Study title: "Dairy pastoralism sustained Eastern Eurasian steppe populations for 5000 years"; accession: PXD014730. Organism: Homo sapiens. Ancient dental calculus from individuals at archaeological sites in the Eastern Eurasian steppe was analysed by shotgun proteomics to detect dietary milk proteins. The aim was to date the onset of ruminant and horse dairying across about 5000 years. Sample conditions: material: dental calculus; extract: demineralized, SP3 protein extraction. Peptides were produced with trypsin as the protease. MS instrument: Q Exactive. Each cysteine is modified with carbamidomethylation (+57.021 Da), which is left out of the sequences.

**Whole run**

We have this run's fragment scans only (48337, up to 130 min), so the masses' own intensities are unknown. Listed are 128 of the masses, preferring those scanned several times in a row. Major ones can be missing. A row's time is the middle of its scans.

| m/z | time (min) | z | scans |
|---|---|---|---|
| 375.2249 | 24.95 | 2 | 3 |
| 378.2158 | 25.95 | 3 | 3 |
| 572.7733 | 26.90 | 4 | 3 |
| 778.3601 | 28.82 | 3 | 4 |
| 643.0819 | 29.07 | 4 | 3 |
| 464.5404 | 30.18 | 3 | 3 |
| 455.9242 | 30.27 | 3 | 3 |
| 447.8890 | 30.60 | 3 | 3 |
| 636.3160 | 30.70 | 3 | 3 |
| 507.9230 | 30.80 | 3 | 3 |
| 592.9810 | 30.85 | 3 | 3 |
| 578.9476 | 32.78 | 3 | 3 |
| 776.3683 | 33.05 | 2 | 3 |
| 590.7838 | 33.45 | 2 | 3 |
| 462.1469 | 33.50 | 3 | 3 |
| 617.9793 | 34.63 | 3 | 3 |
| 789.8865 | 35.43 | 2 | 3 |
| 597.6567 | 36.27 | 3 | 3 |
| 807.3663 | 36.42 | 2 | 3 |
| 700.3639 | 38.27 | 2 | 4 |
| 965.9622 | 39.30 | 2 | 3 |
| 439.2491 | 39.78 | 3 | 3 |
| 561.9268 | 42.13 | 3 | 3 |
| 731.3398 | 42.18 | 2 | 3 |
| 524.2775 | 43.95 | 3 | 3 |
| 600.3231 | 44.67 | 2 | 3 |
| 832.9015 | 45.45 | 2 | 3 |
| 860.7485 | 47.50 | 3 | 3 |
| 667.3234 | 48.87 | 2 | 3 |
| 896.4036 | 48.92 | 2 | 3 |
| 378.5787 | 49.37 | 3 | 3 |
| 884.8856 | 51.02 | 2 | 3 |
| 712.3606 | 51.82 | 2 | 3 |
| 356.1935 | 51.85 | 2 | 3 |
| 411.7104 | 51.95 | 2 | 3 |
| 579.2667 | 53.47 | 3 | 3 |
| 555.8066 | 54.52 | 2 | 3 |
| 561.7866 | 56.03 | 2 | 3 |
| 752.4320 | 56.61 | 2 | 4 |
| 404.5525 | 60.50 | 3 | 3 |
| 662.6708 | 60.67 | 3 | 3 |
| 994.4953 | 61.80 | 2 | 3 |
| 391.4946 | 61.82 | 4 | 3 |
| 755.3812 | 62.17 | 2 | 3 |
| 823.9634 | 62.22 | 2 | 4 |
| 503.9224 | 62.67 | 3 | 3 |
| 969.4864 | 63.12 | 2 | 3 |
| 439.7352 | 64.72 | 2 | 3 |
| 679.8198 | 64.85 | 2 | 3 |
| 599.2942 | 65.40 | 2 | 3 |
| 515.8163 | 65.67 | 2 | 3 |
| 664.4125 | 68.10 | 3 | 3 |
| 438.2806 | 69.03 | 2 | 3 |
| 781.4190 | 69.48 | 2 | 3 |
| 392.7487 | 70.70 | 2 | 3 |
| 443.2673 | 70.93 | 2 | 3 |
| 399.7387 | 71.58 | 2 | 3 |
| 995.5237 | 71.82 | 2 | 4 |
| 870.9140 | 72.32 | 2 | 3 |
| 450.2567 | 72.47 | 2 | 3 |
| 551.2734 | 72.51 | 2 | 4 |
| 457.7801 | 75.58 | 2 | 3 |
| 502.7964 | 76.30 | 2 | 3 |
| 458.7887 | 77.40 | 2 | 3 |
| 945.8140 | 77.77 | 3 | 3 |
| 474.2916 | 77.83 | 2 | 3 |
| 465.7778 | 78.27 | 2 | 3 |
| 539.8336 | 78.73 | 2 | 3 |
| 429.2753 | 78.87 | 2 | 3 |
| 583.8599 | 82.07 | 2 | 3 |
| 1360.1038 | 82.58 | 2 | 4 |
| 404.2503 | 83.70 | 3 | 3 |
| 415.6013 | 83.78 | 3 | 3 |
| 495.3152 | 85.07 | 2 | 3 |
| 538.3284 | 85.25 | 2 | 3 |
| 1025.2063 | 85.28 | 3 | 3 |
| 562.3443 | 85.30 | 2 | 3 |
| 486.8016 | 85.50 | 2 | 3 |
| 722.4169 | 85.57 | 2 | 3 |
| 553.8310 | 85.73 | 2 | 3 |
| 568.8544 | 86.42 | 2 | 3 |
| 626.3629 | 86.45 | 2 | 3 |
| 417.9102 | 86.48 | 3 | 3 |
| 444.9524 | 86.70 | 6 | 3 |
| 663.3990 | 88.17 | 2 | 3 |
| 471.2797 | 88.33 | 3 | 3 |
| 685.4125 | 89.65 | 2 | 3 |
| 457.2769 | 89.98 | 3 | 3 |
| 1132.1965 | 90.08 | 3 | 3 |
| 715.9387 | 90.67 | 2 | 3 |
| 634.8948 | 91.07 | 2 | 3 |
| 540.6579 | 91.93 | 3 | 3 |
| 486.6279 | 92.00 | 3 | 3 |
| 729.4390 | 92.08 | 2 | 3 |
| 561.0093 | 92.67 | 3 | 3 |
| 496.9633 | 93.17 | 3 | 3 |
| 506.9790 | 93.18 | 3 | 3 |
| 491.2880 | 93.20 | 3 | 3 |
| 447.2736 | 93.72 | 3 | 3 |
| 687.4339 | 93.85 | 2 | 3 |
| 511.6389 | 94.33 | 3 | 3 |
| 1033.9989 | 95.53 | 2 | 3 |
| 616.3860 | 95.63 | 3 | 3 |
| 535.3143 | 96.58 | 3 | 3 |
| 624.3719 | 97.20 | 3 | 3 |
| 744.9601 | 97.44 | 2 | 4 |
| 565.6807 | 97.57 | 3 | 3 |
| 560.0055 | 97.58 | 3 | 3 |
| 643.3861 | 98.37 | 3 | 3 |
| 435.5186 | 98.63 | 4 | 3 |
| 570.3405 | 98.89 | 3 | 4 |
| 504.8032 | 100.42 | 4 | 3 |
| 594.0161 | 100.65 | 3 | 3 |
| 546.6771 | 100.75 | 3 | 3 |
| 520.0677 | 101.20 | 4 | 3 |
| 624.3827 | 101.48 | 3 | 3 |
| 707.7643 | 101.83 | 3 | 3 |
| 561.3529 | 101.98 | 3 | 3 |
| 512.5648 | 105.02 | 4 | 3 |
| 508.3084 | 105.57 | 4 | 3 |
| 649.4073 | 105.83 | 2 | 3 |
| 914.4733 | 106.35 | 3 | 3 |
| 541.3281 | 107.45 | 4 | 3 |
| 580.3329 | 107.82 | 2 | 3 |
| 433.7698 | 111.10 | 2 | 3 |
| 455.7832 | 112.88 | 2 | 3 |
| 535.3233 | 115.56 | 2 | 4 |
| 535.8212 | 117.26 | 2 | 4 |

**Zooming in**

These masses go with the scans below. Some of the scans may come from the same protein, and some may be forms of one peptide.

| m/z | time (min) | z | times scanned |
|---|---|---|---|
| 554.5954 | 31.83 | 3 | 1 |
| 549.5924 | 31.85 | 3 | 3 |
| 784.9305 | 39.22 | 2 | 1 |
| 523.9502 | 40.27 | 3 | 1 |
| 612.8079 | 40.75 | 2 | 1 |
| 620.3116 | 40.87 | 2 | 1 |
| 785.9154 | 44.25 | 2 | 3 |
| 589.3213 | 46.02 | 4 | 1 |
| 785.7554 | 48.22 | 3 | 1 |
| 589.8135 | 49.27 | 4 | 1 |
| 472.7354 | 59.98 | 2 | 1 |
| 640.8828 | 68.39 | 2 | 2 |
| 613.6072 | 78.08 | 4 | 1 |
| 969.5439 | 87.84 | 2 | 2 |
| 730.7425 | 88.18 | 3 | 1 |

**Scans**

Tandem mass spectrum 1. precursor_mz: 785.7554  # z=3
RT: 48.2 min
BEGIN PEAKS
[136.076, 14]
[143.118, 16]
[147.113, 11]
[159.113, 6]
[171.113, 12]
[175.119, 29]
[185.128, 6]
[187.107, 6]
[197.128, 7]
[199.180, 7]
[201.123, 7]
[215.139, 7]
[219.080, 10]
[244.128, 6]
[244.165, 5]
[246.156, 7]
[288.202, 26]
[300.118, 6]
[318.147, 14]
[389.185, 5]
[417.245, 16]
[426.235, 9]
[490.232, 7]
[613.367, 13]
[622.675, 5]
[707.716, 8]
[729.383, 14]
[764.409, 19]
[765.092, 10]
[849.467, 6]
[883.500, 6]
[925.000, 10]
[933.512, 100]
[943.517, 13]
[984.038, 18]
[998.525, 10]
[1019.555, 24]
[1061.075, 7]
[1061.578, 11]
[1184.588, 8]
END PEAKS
Assigned peaks: 175.12 (y1 +R), 288.20 (y2 +I), 417.25 (y3 +E), 943.52 (y8), 849.47 (y14^2), 933.51 (y16^2 +PA), 984.04 (y17^2 +T), 1019.56 (y18^2 +A), 171.11 (b2 +GL), 318.15 (b3 +M[+15.9949]), 389.19 (b4 +A), 490.23 (b5 +T), 925.00 (y16-17^2), 426.24 (b5-64), 143.12 (a2), 185.13 (int(IA)), 219.08 (int(M[+15.9949]A))
Sequence: GLM[+15.9949]ATPAKLNRQN[+0.9840]QIAVDEIR (confidence 0.55) / GLM[+15.9949]ATPAKLN[+0.9840]RQNQIAVDEIR (confidence 0.15) / GLM[+15.9949]ATPAKLNRQ[+0.9840]NQIAVDEIR (confidence 0.15)
The fragments leave the site open.

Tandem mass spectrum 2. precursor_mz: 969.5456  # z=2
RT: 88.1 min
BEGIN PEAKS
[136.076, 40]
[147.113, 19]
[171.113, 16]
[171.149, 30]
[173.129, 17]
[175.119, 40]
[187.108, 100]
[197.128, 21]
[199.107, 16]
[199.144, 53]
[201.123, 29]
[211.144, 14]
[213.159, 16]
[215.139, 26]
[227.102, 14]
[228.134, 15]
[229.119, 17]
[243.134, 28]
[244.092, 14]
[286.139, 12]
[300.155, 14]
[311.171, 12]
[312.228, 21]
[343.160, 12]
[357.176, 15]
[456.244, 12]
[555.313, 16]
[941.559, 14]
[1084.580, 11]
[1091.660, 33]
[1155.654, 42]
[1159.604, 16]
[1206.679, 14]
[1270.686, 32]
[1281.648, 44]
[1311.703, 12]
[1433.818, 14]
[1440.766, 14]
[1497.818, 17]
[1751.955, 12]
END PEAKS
Assigned peaks: 187.11 (y2 +PA), 1155.65 (y11), 1270.69 (y12 +D), 1497.82 (y15 +GGI), 199.14 (b2 +VV), 312.23 (b3 +L), 555.31 (b6 +EGG), 1751.96 (b17), 1091.66 (y11-64), 1206.68 (y12-64), 1433.82 (y15-64), 171.15 (a2), 228.13 (int(GGI)), 244.09 (int(EGG)), 286.14 (int(GID)), 300.16 (int(LEG)), 343.16 (int(GGID)), 357.18 (int(LEGG))
Sequence: VVLEGGIDPILRGLM[+15.9949]ATPA (confidence 0.75) / VVLEGGIDP[+15.9949]ILRGLMATPA (confidence 0.15)
The fragments leave the site open.

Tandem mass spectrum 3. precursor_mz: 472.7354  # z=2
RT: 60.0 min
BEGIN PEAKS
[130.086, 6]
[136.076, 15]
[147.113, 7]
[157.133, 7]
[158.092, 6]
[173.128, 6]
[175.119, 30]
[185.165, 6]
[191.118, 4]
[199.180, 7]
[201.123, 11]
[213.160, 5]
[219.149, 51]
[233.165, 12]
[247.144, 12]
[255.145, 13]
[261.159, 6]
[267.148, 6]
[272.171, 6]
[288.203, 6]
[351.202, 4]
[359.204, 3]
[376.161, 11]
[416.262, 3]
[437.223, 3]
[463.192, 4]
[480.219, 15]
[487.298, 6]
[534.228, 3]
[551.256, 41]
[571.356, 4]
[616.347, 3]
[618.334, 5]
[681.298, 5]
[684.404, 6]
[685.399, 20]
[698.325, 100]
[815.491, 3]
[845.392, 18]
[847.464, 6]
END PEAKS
Assigned peaks: 175.12 (y1 +R), 480.22 (y3 +SW[+31.9898]), 551.26 (y4 +A), 698.33 (y5 +F), 845.39 (y6 +F), 247.14 (b2 +VF), 158.09 (y1-17), 376.16 (y2-17), 463.19 (y3-17), 534.23 (y4-17), 681.30 (y5-17), 219.15 (a2)
Sequence: VFFASW[+31.9898]R (confidence 0.90)

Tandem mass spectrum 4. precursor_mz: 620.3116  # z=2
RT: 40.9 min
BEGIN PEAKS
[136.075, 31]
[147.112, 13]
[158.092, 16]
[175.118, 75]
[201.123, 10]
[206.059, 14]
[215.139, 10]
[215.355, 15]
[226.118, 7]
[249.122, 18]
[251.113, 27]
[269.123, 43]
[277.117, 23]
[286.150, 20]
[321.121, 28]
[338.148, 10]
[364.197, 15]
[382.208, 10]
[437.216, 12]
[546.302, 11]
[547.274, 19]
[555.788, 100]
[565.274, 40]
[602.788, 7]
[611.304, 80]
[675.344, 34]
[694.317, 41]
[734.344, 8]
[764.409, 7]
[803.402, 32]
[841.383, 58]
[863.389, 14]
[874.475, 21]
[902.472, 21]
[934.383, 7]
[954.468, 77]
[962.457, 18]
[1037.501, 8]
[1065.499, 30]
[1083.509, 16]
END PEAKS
Assigned peaks: 175.12 (y1 +R), 338.15 (y2 +M[+31.9898]), 437.22 (y3 +V), 565.27 (y4 +Q), 694.32 (y5 +E), 841.38 (y6 +F), 954.47 (y7 +L), 555.79 (y8^2 +R), 286.15 (b2 +ER), 546.30 (b4 +LF), 675.34 (b5 +E), 803.40 (b6 +Q), 902.47 (b7 +V), 1065.50 (b8 +M[+31.9898]), 158.09 (y1-17), 321.12 (y2-17), 547.27 (y8-17^2), 269.12 (b2-17), 382.21 (b3-17), 874.48 (a7), 1037.50 (a8), 611.30 (precursor-18^2), 249.12 (int(FE-28)), 277.12 (int(FE))
Sequence: ERLFEQVM[+31.9898]R (confidence 0.90)

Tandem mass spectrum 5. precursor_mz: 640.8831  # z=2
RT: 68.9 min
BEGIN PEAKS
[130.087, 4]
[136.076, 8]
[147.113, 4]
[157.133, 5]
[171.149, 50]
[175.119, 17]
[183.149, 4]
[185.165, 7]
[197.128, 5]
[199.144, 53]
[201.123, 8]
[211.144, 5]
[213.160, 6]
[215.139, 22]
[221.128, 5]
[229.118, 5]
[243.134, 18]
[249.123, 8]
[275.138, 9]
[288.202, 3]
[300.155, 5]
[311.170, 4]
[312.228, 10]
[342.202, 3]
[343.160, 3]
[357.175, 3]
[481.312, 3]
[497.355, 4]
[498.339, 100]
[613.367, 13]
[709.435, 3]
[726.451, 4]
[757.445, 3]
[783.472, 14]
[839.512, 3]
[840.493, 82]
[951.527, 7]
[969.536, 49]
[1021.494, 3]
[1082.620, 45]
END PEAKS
Assigned peaks: 175.12 (y1 +R), 288.20 (y2 +L), 498.34 (y4 +PI), 613.37 (y5 +D), 726.45 (y6 +I), 783.47 (y7 +G), 840.49 (y8 +G), 969.54 (y9 +E), 1082.62 (y10 +L), 199.14 (b2 +VV), 312.23 (b3 +L), 481.31 (y4-17), 951.53 (y9-18), 171.15 (a2), 183.15 (int(PI-28)), 185.17 (int(VL-28)), 201.12 (int(ID-28)), 211.14 (int(PI)), 213.16 (int(VL)), 215.14 (int(LE-28)), 229.12 (int(ID)), 243.13 (int(LE)), 300.16 (int(LEG)), 342.20 (int(VLE)), 343.16 (int(GGID)), 357.18 (int(LEGG))
Sequence: VVLEGGIDPILR (confidence 0.99)

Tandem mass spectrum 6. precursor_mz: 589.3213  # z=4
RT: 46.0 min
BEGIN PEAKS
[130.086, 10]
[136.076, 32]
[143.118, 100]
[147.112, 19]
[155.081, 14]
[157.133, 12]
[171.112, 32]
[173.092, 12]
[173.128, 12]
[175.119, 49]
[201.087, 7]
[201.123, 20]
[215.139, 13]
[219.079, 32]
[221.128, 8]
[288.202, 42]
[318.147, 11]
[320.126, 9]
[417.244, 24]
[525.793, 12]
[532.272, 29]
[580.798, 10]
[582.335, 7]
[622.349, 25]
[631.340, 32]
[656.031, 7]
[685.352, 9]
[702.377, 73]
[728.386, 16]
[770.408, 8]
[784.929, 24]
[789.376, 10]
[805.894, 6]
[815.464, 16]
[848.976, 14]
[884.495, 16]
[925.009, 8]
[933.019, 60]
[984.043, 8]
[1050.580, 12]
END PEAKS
Assigned peaks: 175.12 (y1 +R), 288.20 (y2 +I), 417.24 (y3 +E), 532.27 (y4 +D), 631.34 (y5 +V), 702.38 (y6 +A), 815.46 (y7 +I), 728.39 (y12^2), 784.93 (y13^2 +L), 848.98 (y14^2 +K), 884.50 (y15^2 +A), 933.02 (y16^2 +P), 622.35 (y16^3), 656.03 (y17^3 +T), 171.11 (b2 +GL), 318.15 (b3 +M[+15.9949]), 770.41 (b14^2), 685.35 (y6-17), 143.12 (a2), 155.08 (int(AT-18)), 173.09 (int(AT)), 219.08 (int(M[+15.9949]A)), 320.13 (int(M[+15.9949]AT))
Sequence: GLM[+15.9949]ATPAKLNRQNQIAVDEIR (confidence 0.99)

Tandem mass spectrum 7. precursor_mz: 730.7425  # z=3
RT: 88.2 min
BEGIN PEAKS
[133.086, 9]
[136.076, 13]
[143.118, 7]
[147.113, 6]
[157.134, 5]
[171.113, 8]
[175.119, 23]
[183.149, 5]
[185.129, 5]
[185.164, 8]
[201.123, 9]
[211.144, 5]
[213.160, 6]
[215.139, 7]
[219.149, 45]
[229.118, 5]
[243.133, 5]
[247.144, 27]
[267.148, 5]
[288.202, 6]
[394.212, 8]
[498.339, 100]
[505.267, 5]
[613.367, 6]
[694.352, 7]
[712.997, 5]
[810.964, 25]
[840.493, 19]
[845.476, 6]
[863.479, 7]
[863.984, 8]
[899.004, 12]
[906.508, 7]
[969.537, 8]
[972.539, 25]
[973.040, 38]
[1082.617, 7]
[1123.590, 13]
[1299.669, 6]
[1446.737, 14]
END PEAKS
Relative to scan 5, the neutral mass is about 909.45 Da heavier. The peaks in common include that scan's y1, y2, y4, y5, y8, y9 and y10.
Assigned peaks: 175.12 (y1 +R), 288.20 (y2 +L), 498.34 (y4 +PI), 613.37 (y5 +D), 840.49 (y8 +GGI), 969.54 (y9 +E), 1082.62 (y10 +L), 863.48 (y15^2), 899.00 (y16^2 +A), 972.54 (y17^2 +F), 247.14 (b2 +VF), 394.21 (b3 +F), 505.27 (b8^2), 810.96 (y14-18^2), 219.15 (a2), 143.12 (int(GI-28)), 171.11 (int(GI)), 183.15 (int(PI-28)), 185.16 (int(VL-28)), 201.12 (int(ID-28)), 211.14 (int(PI)), 213.16 (int(VL)), 215.14 (int(LE-28)), 229.12 (int(ID)), 243.13 (int(LE)), 863.98 (y15^2 13C), 973.04 (y17^2 13C)
Sequence: VFFASW[+15.9949]RVVLEGGIDPILR (confidence 0.70)

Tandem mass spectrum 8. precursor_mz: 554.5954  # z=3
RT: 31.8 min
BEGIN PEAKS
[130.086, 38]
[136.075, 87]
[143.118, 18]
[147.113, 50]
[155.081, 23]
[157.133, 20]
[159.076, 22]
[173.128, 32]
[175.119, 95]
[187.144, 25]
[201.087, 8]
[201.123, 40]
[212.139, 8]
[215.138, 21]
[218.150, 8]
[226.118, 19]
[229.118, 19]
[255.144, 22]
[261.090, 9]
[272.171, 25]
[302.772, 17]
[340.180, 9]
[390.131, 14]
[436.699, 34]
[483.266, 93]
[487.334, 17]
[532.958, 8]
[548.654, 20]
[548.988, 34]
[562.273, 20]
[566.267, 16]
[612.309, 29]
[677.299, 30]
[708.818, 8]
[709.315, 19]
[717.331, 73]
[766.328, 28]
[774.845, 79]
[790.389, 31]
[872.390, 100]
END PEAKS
Assigned peaks: 175.12 (y1 +R), 272.17 (y2 +P), 483.27 (y4 +PN), 612.31 (y5 +E), 872.39 (y7 +PM[+31.9898]), 436.70 (y7^2), 717.33 (y11^2), 774.85 (y12^2 +D), 229.12 (b2 +LD), 790.39 (b6), 255.14 (y2-17), 708.82 (y11-17^2), 766.33 (y12-17^2), 201.12 (a2), 226.12 (int(QP)), 261.09 (int(PM[+31.9898])), 390.13 (int(PM[+31.9898]E)), 562.27 (int(NRYQ)), 136.08 (immonium Y)
Sequence: LDNRYQPM[+31.9898]EPNPR (confidence 0.90)

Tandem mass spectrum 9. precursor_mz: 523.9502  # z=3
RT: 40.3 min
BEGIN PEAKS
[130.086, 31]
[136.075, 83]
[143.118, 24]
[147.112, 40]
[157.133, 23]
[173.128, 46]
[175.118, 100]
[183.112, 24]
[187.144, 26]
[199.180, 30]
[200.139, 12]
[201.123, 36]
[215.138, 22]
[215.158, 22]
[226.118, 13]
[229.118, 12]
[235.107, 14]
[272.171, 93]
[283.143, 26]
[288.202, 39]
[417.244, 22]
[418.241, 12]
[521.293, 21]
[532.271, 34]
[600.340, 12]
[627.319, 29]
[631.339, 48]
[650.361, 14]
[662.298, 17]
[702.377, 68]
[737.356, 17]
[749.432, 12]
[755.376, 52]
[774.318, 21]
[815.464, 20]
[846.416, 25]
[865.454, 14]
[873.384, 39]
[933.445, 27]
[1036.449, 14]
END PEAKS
Compared with scan 6, the neutral mass is about 784.43 Da lighter. Recurring here: scan 6's y1, y2, y3, y4, y5, y6 and y7.
Assigned peaks: 175.12 (y1 +R), 288.20 (y2 +I), 417.24 (y3 +E), 532.27 (y4 +D), 631.34 (y5 +V), 702.38 (y6 +A), 815.46 (y7 +I), 229.12 (b2 +LN[+0.9840]), 627.32 (b5 +RQN), 755.38 (b6 +Q), 201.12 (a2)
Sequence: LN[+0.9840]RQNQIAVDEIR (confidence 0.60) / LNRQN[+0.9840]QIAVDEIR (confidence 0.20) / LNRQ[+0.9840]NQIAVDEIR (confidence 0.15)
The fragments leave the site open.

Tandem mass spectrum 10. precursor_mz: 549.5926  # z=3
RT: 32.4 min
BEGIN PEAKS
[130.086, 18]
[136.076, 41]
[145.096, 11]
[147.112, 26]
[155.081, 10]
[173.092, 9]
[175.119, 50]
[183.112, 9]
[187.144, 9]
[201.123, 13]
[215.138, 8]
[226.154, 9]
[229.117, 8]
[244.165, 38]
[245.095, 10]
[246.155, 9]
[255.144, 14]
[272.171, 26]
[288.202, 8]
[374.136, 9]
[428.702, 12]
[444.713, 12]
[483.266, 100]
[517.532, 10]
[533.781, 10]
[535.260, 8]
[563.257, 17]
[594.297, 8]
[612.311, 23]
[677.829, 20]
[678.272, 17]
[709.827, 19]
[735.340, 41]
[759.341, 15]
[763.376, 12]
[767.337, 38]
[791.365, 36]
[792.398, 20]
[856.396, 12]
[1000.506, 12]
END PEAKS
Against scan 8, this peptide measures about 15.01 Da lighter. Shared peaks include that scan's b2, y1, y2, y4 and y5. Shifted by that mass, divided by the ion's charge: scan 8's y11^2 to 709.83, y12^2 to 767.34.
Assigned peaks: 175.12 (y1 +R), 272.17 (y2 +P), 483.27 (y4 +PN), 612.31 (y5 +E), 759.34 (y6 +M[+15.9949]), 856.40 (y7 +P), 428.70 (y7^2), 709.83 (y11^2), 767.34 (y12^2 +D), 229.12 (b2 +LD), 791.37 (b6), 444.71 (b7^2 +P), 255.14 (y2-17), 594.30 (y5-18), 792.40 (y7-64), 677.83 (y11-64^2), 735.34 (y12-64^2), 201.12 (a2), 763.38 (a6), 245.10 (int(PM[+15.9949])), 374.14 (int(PM[+15.9949]E)), 563.26 (int(N[+0.9840]RYQ)), 136.08 (immonium Y)
Sequence: LDN[+0.9840]RYQPM[+15.9949]EPNPR (confidence 0.55) / LDNRYQ[+0.9840]PM[+15.9949]EPNPR (confidence 0.45)
The fragments leave the site open.

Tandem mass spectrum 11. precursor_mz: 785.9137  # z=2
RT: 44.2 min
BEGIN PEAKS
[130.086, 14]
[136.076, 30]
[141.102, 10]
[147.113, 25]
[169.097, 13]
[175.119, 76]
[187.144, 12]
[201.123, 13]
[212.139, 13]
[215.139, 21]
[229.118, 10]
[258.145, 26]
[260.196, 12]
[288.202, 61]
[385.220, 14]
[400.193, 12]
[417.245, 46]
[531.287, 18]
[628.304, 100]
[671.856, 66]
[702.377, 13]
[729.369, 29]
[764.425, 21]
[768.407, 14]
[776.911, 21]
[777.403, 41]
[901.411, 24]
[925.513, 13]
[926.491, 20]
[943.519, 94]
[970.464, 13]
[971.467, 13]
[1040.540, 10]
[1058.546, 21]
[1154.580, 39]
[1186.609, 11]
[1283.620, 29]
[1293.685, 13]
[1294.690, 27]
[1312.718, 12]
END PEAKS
Against scan 6, this peptide measures about 783.44 Da lighter. Shared peaks include that scan's y1, y2, y3 and y6.
Assigned peaks: 175.12 (y1 +R), 288.20 (y2 +I), 417.25 (y3 +E), 702.38 (y6 +AVD), 943.52 (y8 +QI), 1058.55 (y9 +N[+0.9840]), 1186.61 (y10 +Q), 671.86 (y11^2 +R), 729.37 (y12^2 +N[+0.9840]), 229.12 (b2 +LN[+0.9840]), 385.22 (b3 +R), 628.30 (b5 +QN[+0.9840]), 1154.58 (b10), 1283.62 (b11 +E), 925.51 (y8-18), 926.49 (y8-17), 1040.54 (y9-18), 201.12 (a2), 776.91 (precursor-18^2), 777.40 (precursor-17^2), 400.19 (int(N[+0.9840]RQ))
Sequence: LN[+0.9840]RQN[+0.9840]QIAVDEIR (confidence 0.99)

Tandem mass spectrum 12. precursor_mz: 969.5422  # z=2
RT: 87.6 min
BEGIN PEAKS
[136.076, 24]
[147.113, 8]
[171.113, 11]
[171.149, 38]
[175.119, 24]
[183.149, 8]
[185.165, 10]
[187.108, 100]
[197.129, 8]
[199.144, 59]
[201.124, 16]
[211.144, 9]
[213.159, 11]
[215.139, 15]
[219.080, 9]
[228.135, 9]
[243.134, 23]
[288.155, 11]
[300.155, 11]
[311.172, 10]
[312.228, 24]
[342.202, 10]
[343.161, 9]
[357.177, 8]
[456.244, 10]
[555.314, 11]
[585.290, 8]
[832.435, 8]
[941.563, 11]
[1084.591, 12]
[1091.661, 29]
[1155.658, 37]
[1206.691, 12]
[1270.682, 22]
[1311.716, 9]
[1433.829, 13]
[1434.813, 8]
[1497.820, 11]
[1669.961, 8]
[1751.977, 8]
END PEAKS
Compared with scan 5, the neutral mass is about 657.32 Da heavier. Recurring here: scan 5's b2 and b3. Moved by the same mass: that scan's y1 to 832.44 (y8 here), y4 to 1155.66 (y11 here), y5 to 1270.68 (y12 here), y8 to 1497.82 (y15 here).
Assigned peaks: 187.11 (y2 +PA), 288.16 (y3 +T), 832.44 (y8), 1155.66 (y11 +PIL), 1270.68 (y12 +D), 1497.82 (y15 +GGI), 199.14 (b2 +VV), 312.23 (b3 +L), 555.31 (b6 +EGG), 1751.98 (b17), 1091.66 (y11-64), 1206.69 (y12-64), 171.15 (a2), 171.11 (int(GI)), 183.15 (int(PI-28)), 185.17 (int(VL-28)), 211.14 (int(PI)), 213.16 (int(VL)), 215.14 (int(LE-28)), 219.08 (int(M[+15.9949]A)), 228.14 (int(GGI)), 243.13 (int(LE)), 300.16 (int(LEG)), 342.20 (int(VLE)), 343.16 (int(GGID)), 357.18 (int(LEGG))
Sequence: VVLEGGIDPILRGLM[+15.9949]ATPA (confidence 0.98)

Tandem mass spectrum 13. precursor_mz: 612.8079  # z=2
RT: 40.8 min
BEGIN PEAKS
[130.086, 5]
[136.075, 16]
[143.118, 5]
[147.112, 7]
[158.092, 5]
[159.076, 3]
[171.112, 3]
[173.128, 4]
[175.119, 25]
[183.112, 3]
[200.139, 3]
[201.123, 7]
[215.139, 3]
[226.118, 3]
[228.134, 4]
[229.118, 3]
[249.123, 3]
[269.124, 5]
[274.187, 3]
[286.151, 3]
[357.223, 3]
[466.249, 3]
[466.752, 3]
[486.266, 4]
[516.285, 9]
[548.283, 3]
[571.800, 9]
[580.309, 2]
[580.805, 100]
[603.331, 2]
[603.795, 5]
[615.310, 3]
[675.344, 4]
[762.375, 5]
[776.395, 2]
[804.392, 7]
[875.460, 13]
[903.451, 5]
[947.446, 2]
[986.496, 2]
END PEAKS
Against scan 4, the neutral mass is about 15.01 Da lighter. Shared peaks include scan 4's b2, b5 and y1. Shifted by that mass, divided by the ion's charge: scan 4's y8^2 to 548.28.
Assigned peaks: 175.12 (y1 +R), 548.28 (y8^2), 286.15 (b2 +ER), 675.34 (b5 +LFE), 804.39 (b6 +Q[+0.9840]), 903.45 (b7 +V), 158.09 (y1-17), 357.22 (y3-64), 486.27 (y4-64), 615.31 (y5-64), 762.38 (y6-64), 516.29 (y8-64^2), 269.12 (b2-17), 986.50 (b8-64), 776.40 (a6), 875.46 (a7), 580.81 (precursor-64^2), 603.80 (precursor-18^2)
Sequence: ERLFEQ[+0.9840]VM[+15.9949]R (confidence 0.99)

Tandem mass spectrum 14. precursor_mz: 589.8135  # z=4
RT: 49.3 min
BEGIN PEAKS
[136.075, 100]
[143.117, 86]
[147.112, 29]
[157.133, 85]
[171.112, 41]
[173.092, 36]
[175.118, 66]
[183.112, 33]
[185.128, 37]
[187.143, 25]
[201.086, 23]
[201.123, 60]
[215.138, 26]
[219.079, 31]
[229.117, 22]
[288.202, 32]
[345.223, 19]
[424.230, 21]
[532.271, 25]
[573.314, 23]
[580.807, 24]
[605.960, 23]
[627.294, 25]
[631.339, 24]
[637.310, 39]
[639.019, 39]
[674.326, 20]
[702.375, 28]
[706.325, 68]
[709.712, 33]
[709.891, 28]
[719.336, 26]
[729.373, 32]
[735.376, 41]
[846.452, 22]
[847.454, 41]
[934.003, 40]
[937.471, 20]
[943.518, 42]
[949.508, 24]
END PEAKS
Assigned peaks: 175.12 (y1 +R), 288.20 (y2 +I), 532.27 (y4 +DE), 631.34 (y5 +V), 702.38 (y6 +A), 943.52 (y8 +QI), 729.37 (y12^2), 934.00 (y16^2), 171.11 (b2 +GL), 143.12 (a2)
Sequence: GLM[+15.9949]ATPAKLN[+0.9840]RQN[+0.9840]QIAVDEIR (confidence 0.30) / GLM[+15.9949]ATPAKLNRQ[+0.9840]N[+0.9840]QIAVDEIR (confidence 0.20) / GLM[+15.9949]ATPAKLNRQN[+0.9840]Q[+0.9840]IAVDEIR (confidence 0.10) / GLM[+15.9949]ATPAKLN[+0.9840]RQ[+0.9840]NQIAVDEIR (confidence 0.10)
The fragments leave the site open.

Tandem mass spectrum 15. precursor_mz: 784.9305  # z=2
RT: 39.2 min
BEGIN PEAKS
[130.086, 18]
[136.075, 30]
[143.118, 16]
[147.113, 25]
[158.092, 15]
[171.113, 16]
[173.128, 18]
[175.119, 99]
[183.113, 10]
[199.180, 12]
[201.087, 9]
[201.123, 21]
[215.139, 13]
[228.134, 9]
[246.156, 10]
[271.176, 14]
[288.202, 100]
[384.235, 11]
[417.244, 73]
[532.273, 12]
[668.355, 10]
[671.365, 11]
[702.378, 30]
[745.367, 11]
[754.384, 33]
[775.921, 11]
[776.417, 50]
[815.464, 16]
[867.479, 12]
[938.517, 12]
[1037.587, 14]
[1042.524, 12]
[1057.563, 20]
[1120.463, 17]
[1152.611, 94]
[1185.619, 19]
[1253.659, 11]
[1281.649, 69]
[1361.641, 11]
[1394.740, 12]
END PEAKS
Compared with scan 11, the neutral mass is about 1.97 Da lighter. Shared peaks include scan 11's y1, y2, y3 and y6. Shifted by that mass: that scan's b10 to 1152.61, b11 to 1281.65.
Assigned peaks: 175.12 (y1 +R), 288.20 (y2 +I), 417.24 (y3 +E), 532.27 (y4 +D), 702.38 (y6 +AV), 815.46 (y7 +I), 1057.56 (y9 +NQ), 1185.62 (y10 +Q), 671.37 (y11^2 +R), 228.13 (b2 +LN), 384.24 (b3 +R), 867.48 (b7), 938.52 (b8 +A), 1037.59 (b9 +V), 1152.61 (b10 +D), 1281.65 (b11 +E), 1394.74 (b12 +I), 158.09 (y1-17), 271.18 (y2-17), 1253.66 (a11), 775.92 (precursor-18^2), 776.42 (precursor-17^2), 143.12 (int(AV-28)), 171.11 (int(AV))
Sequence: LNRQNQIAVDEIR (confidence 0.99)

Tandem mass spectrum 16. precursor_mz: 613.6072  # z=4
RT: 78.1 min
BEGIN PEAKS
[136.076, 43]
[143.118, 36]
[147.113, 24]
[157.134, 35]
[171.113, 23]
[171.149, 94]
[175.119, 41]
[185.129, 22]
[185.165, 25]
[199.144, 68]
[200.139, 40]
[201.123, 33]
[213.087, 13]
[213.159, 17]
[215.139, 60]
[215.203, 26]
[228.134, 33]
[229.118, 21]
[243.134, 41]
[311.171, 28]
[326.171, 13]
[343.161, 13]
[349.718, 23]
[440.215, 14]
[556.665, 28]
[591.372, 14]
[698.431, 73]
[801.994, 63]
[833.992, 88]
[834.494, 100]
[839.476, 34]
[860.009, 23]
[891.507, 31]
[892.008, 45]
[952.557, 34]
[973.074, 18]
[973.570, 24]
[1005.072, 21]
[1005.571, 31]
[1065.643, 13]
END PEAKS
Assigned peaks: 175.12 (y1 +R), 698.43 (y6), 349.72 (y6^2), 833.99 (y15^2), 891.51 (y16^2 +D), 1005.07 (y19^2 +GGI), 199.14 (b2 +VV), 801.99 (y15-64^2), 973.07 (y19-64^2), 171.15 (a2), 228.13 (int(GGI)), 326.17 (int(IDP)), 343.16 (int(GGID)), 834.49 (y15^2 13C), 892.01 (y16^2 13C), 973.57 (y19-64^2 13C), 1005.57 (y19^2 13C)
Sequence: VVLEGGIDPILRGLM[+15.9949]ATPAKLNR with an M+2 precursor (confidence 0.80) / VVLEGGIDP[+15.9949]ILRGLMATPAKLNR with an M+2 precursor (confidence 0.10)
The fragments leave the site open.

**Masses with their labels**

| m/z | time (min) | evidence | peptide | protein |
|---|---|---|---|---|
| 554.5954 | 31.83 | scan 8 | LDNRYQPM[+31.9898]EPNPR | MPO |
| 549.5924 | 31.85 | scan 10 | LDN[+0.9840]RYQPM[+15.9949]EPNPR (site uncertain) | MPO |
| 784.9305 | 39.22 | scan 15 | LNRQNQIAVDEIR | MPO |
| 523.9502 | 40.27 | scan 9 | LN[+0.9840]RQNQIAVDEIR (site uncertain) | MPO |
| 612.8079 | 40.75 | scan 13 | ERLFEQ[+0.9840]VM[+15.9949]R | MPO |
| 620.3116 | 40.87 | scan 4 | ERLFEQVM[+31.9898]R | MPO |
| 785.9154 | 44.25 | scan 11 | LN[+0.9840]RQN[+0.9840]QIAVDEIR | MPO |
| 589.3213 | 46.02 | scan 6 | GLM[+15.9949]ATPAKLNRQNQIAVDEIR | MPO |
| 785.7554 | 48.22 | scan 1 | GLM[+15.9949]ATPAKLNRQN[+0.9840]QIAVDEIR (site uncertain) | MPO |
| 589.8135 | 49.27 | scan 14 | GLM[+15.9949]ATPAKLN[+0.9840]RQN[+0.9840]QIAVDEIR (only a guess) | MPO, if the peptide is right |
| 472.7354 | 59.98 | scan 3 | VFFASW[+31.9898]R | MPO |
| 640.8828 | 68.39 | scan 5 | VVLEGGIDPILR | MPO |
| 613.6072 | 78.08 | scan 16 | VVLEGGIDPILRGLM[+15.9949]ATPAKLNR with an M+2 precursor (site uncertain) | MPO |
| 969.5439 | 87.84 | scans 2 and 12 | VVLEGGIDPILRGLM[+15.9949]ATPA | MPO |
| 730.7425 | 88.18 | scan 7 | VFFASW[+15.9949]RVVLEGGIDPILR (uncertain) | MPO, if the peptide is right |

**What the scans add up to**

- Scans 1, 2, 3, 4, 5, 6, 8, 9, 10, 11, 12, 13, 15 and 16: 8 peptides of Myeloperoxidase (MPO, P05164). These scans cover residues 512-524 and 530-578 of its 745 residues. Scans 7 and 14 may belong here too.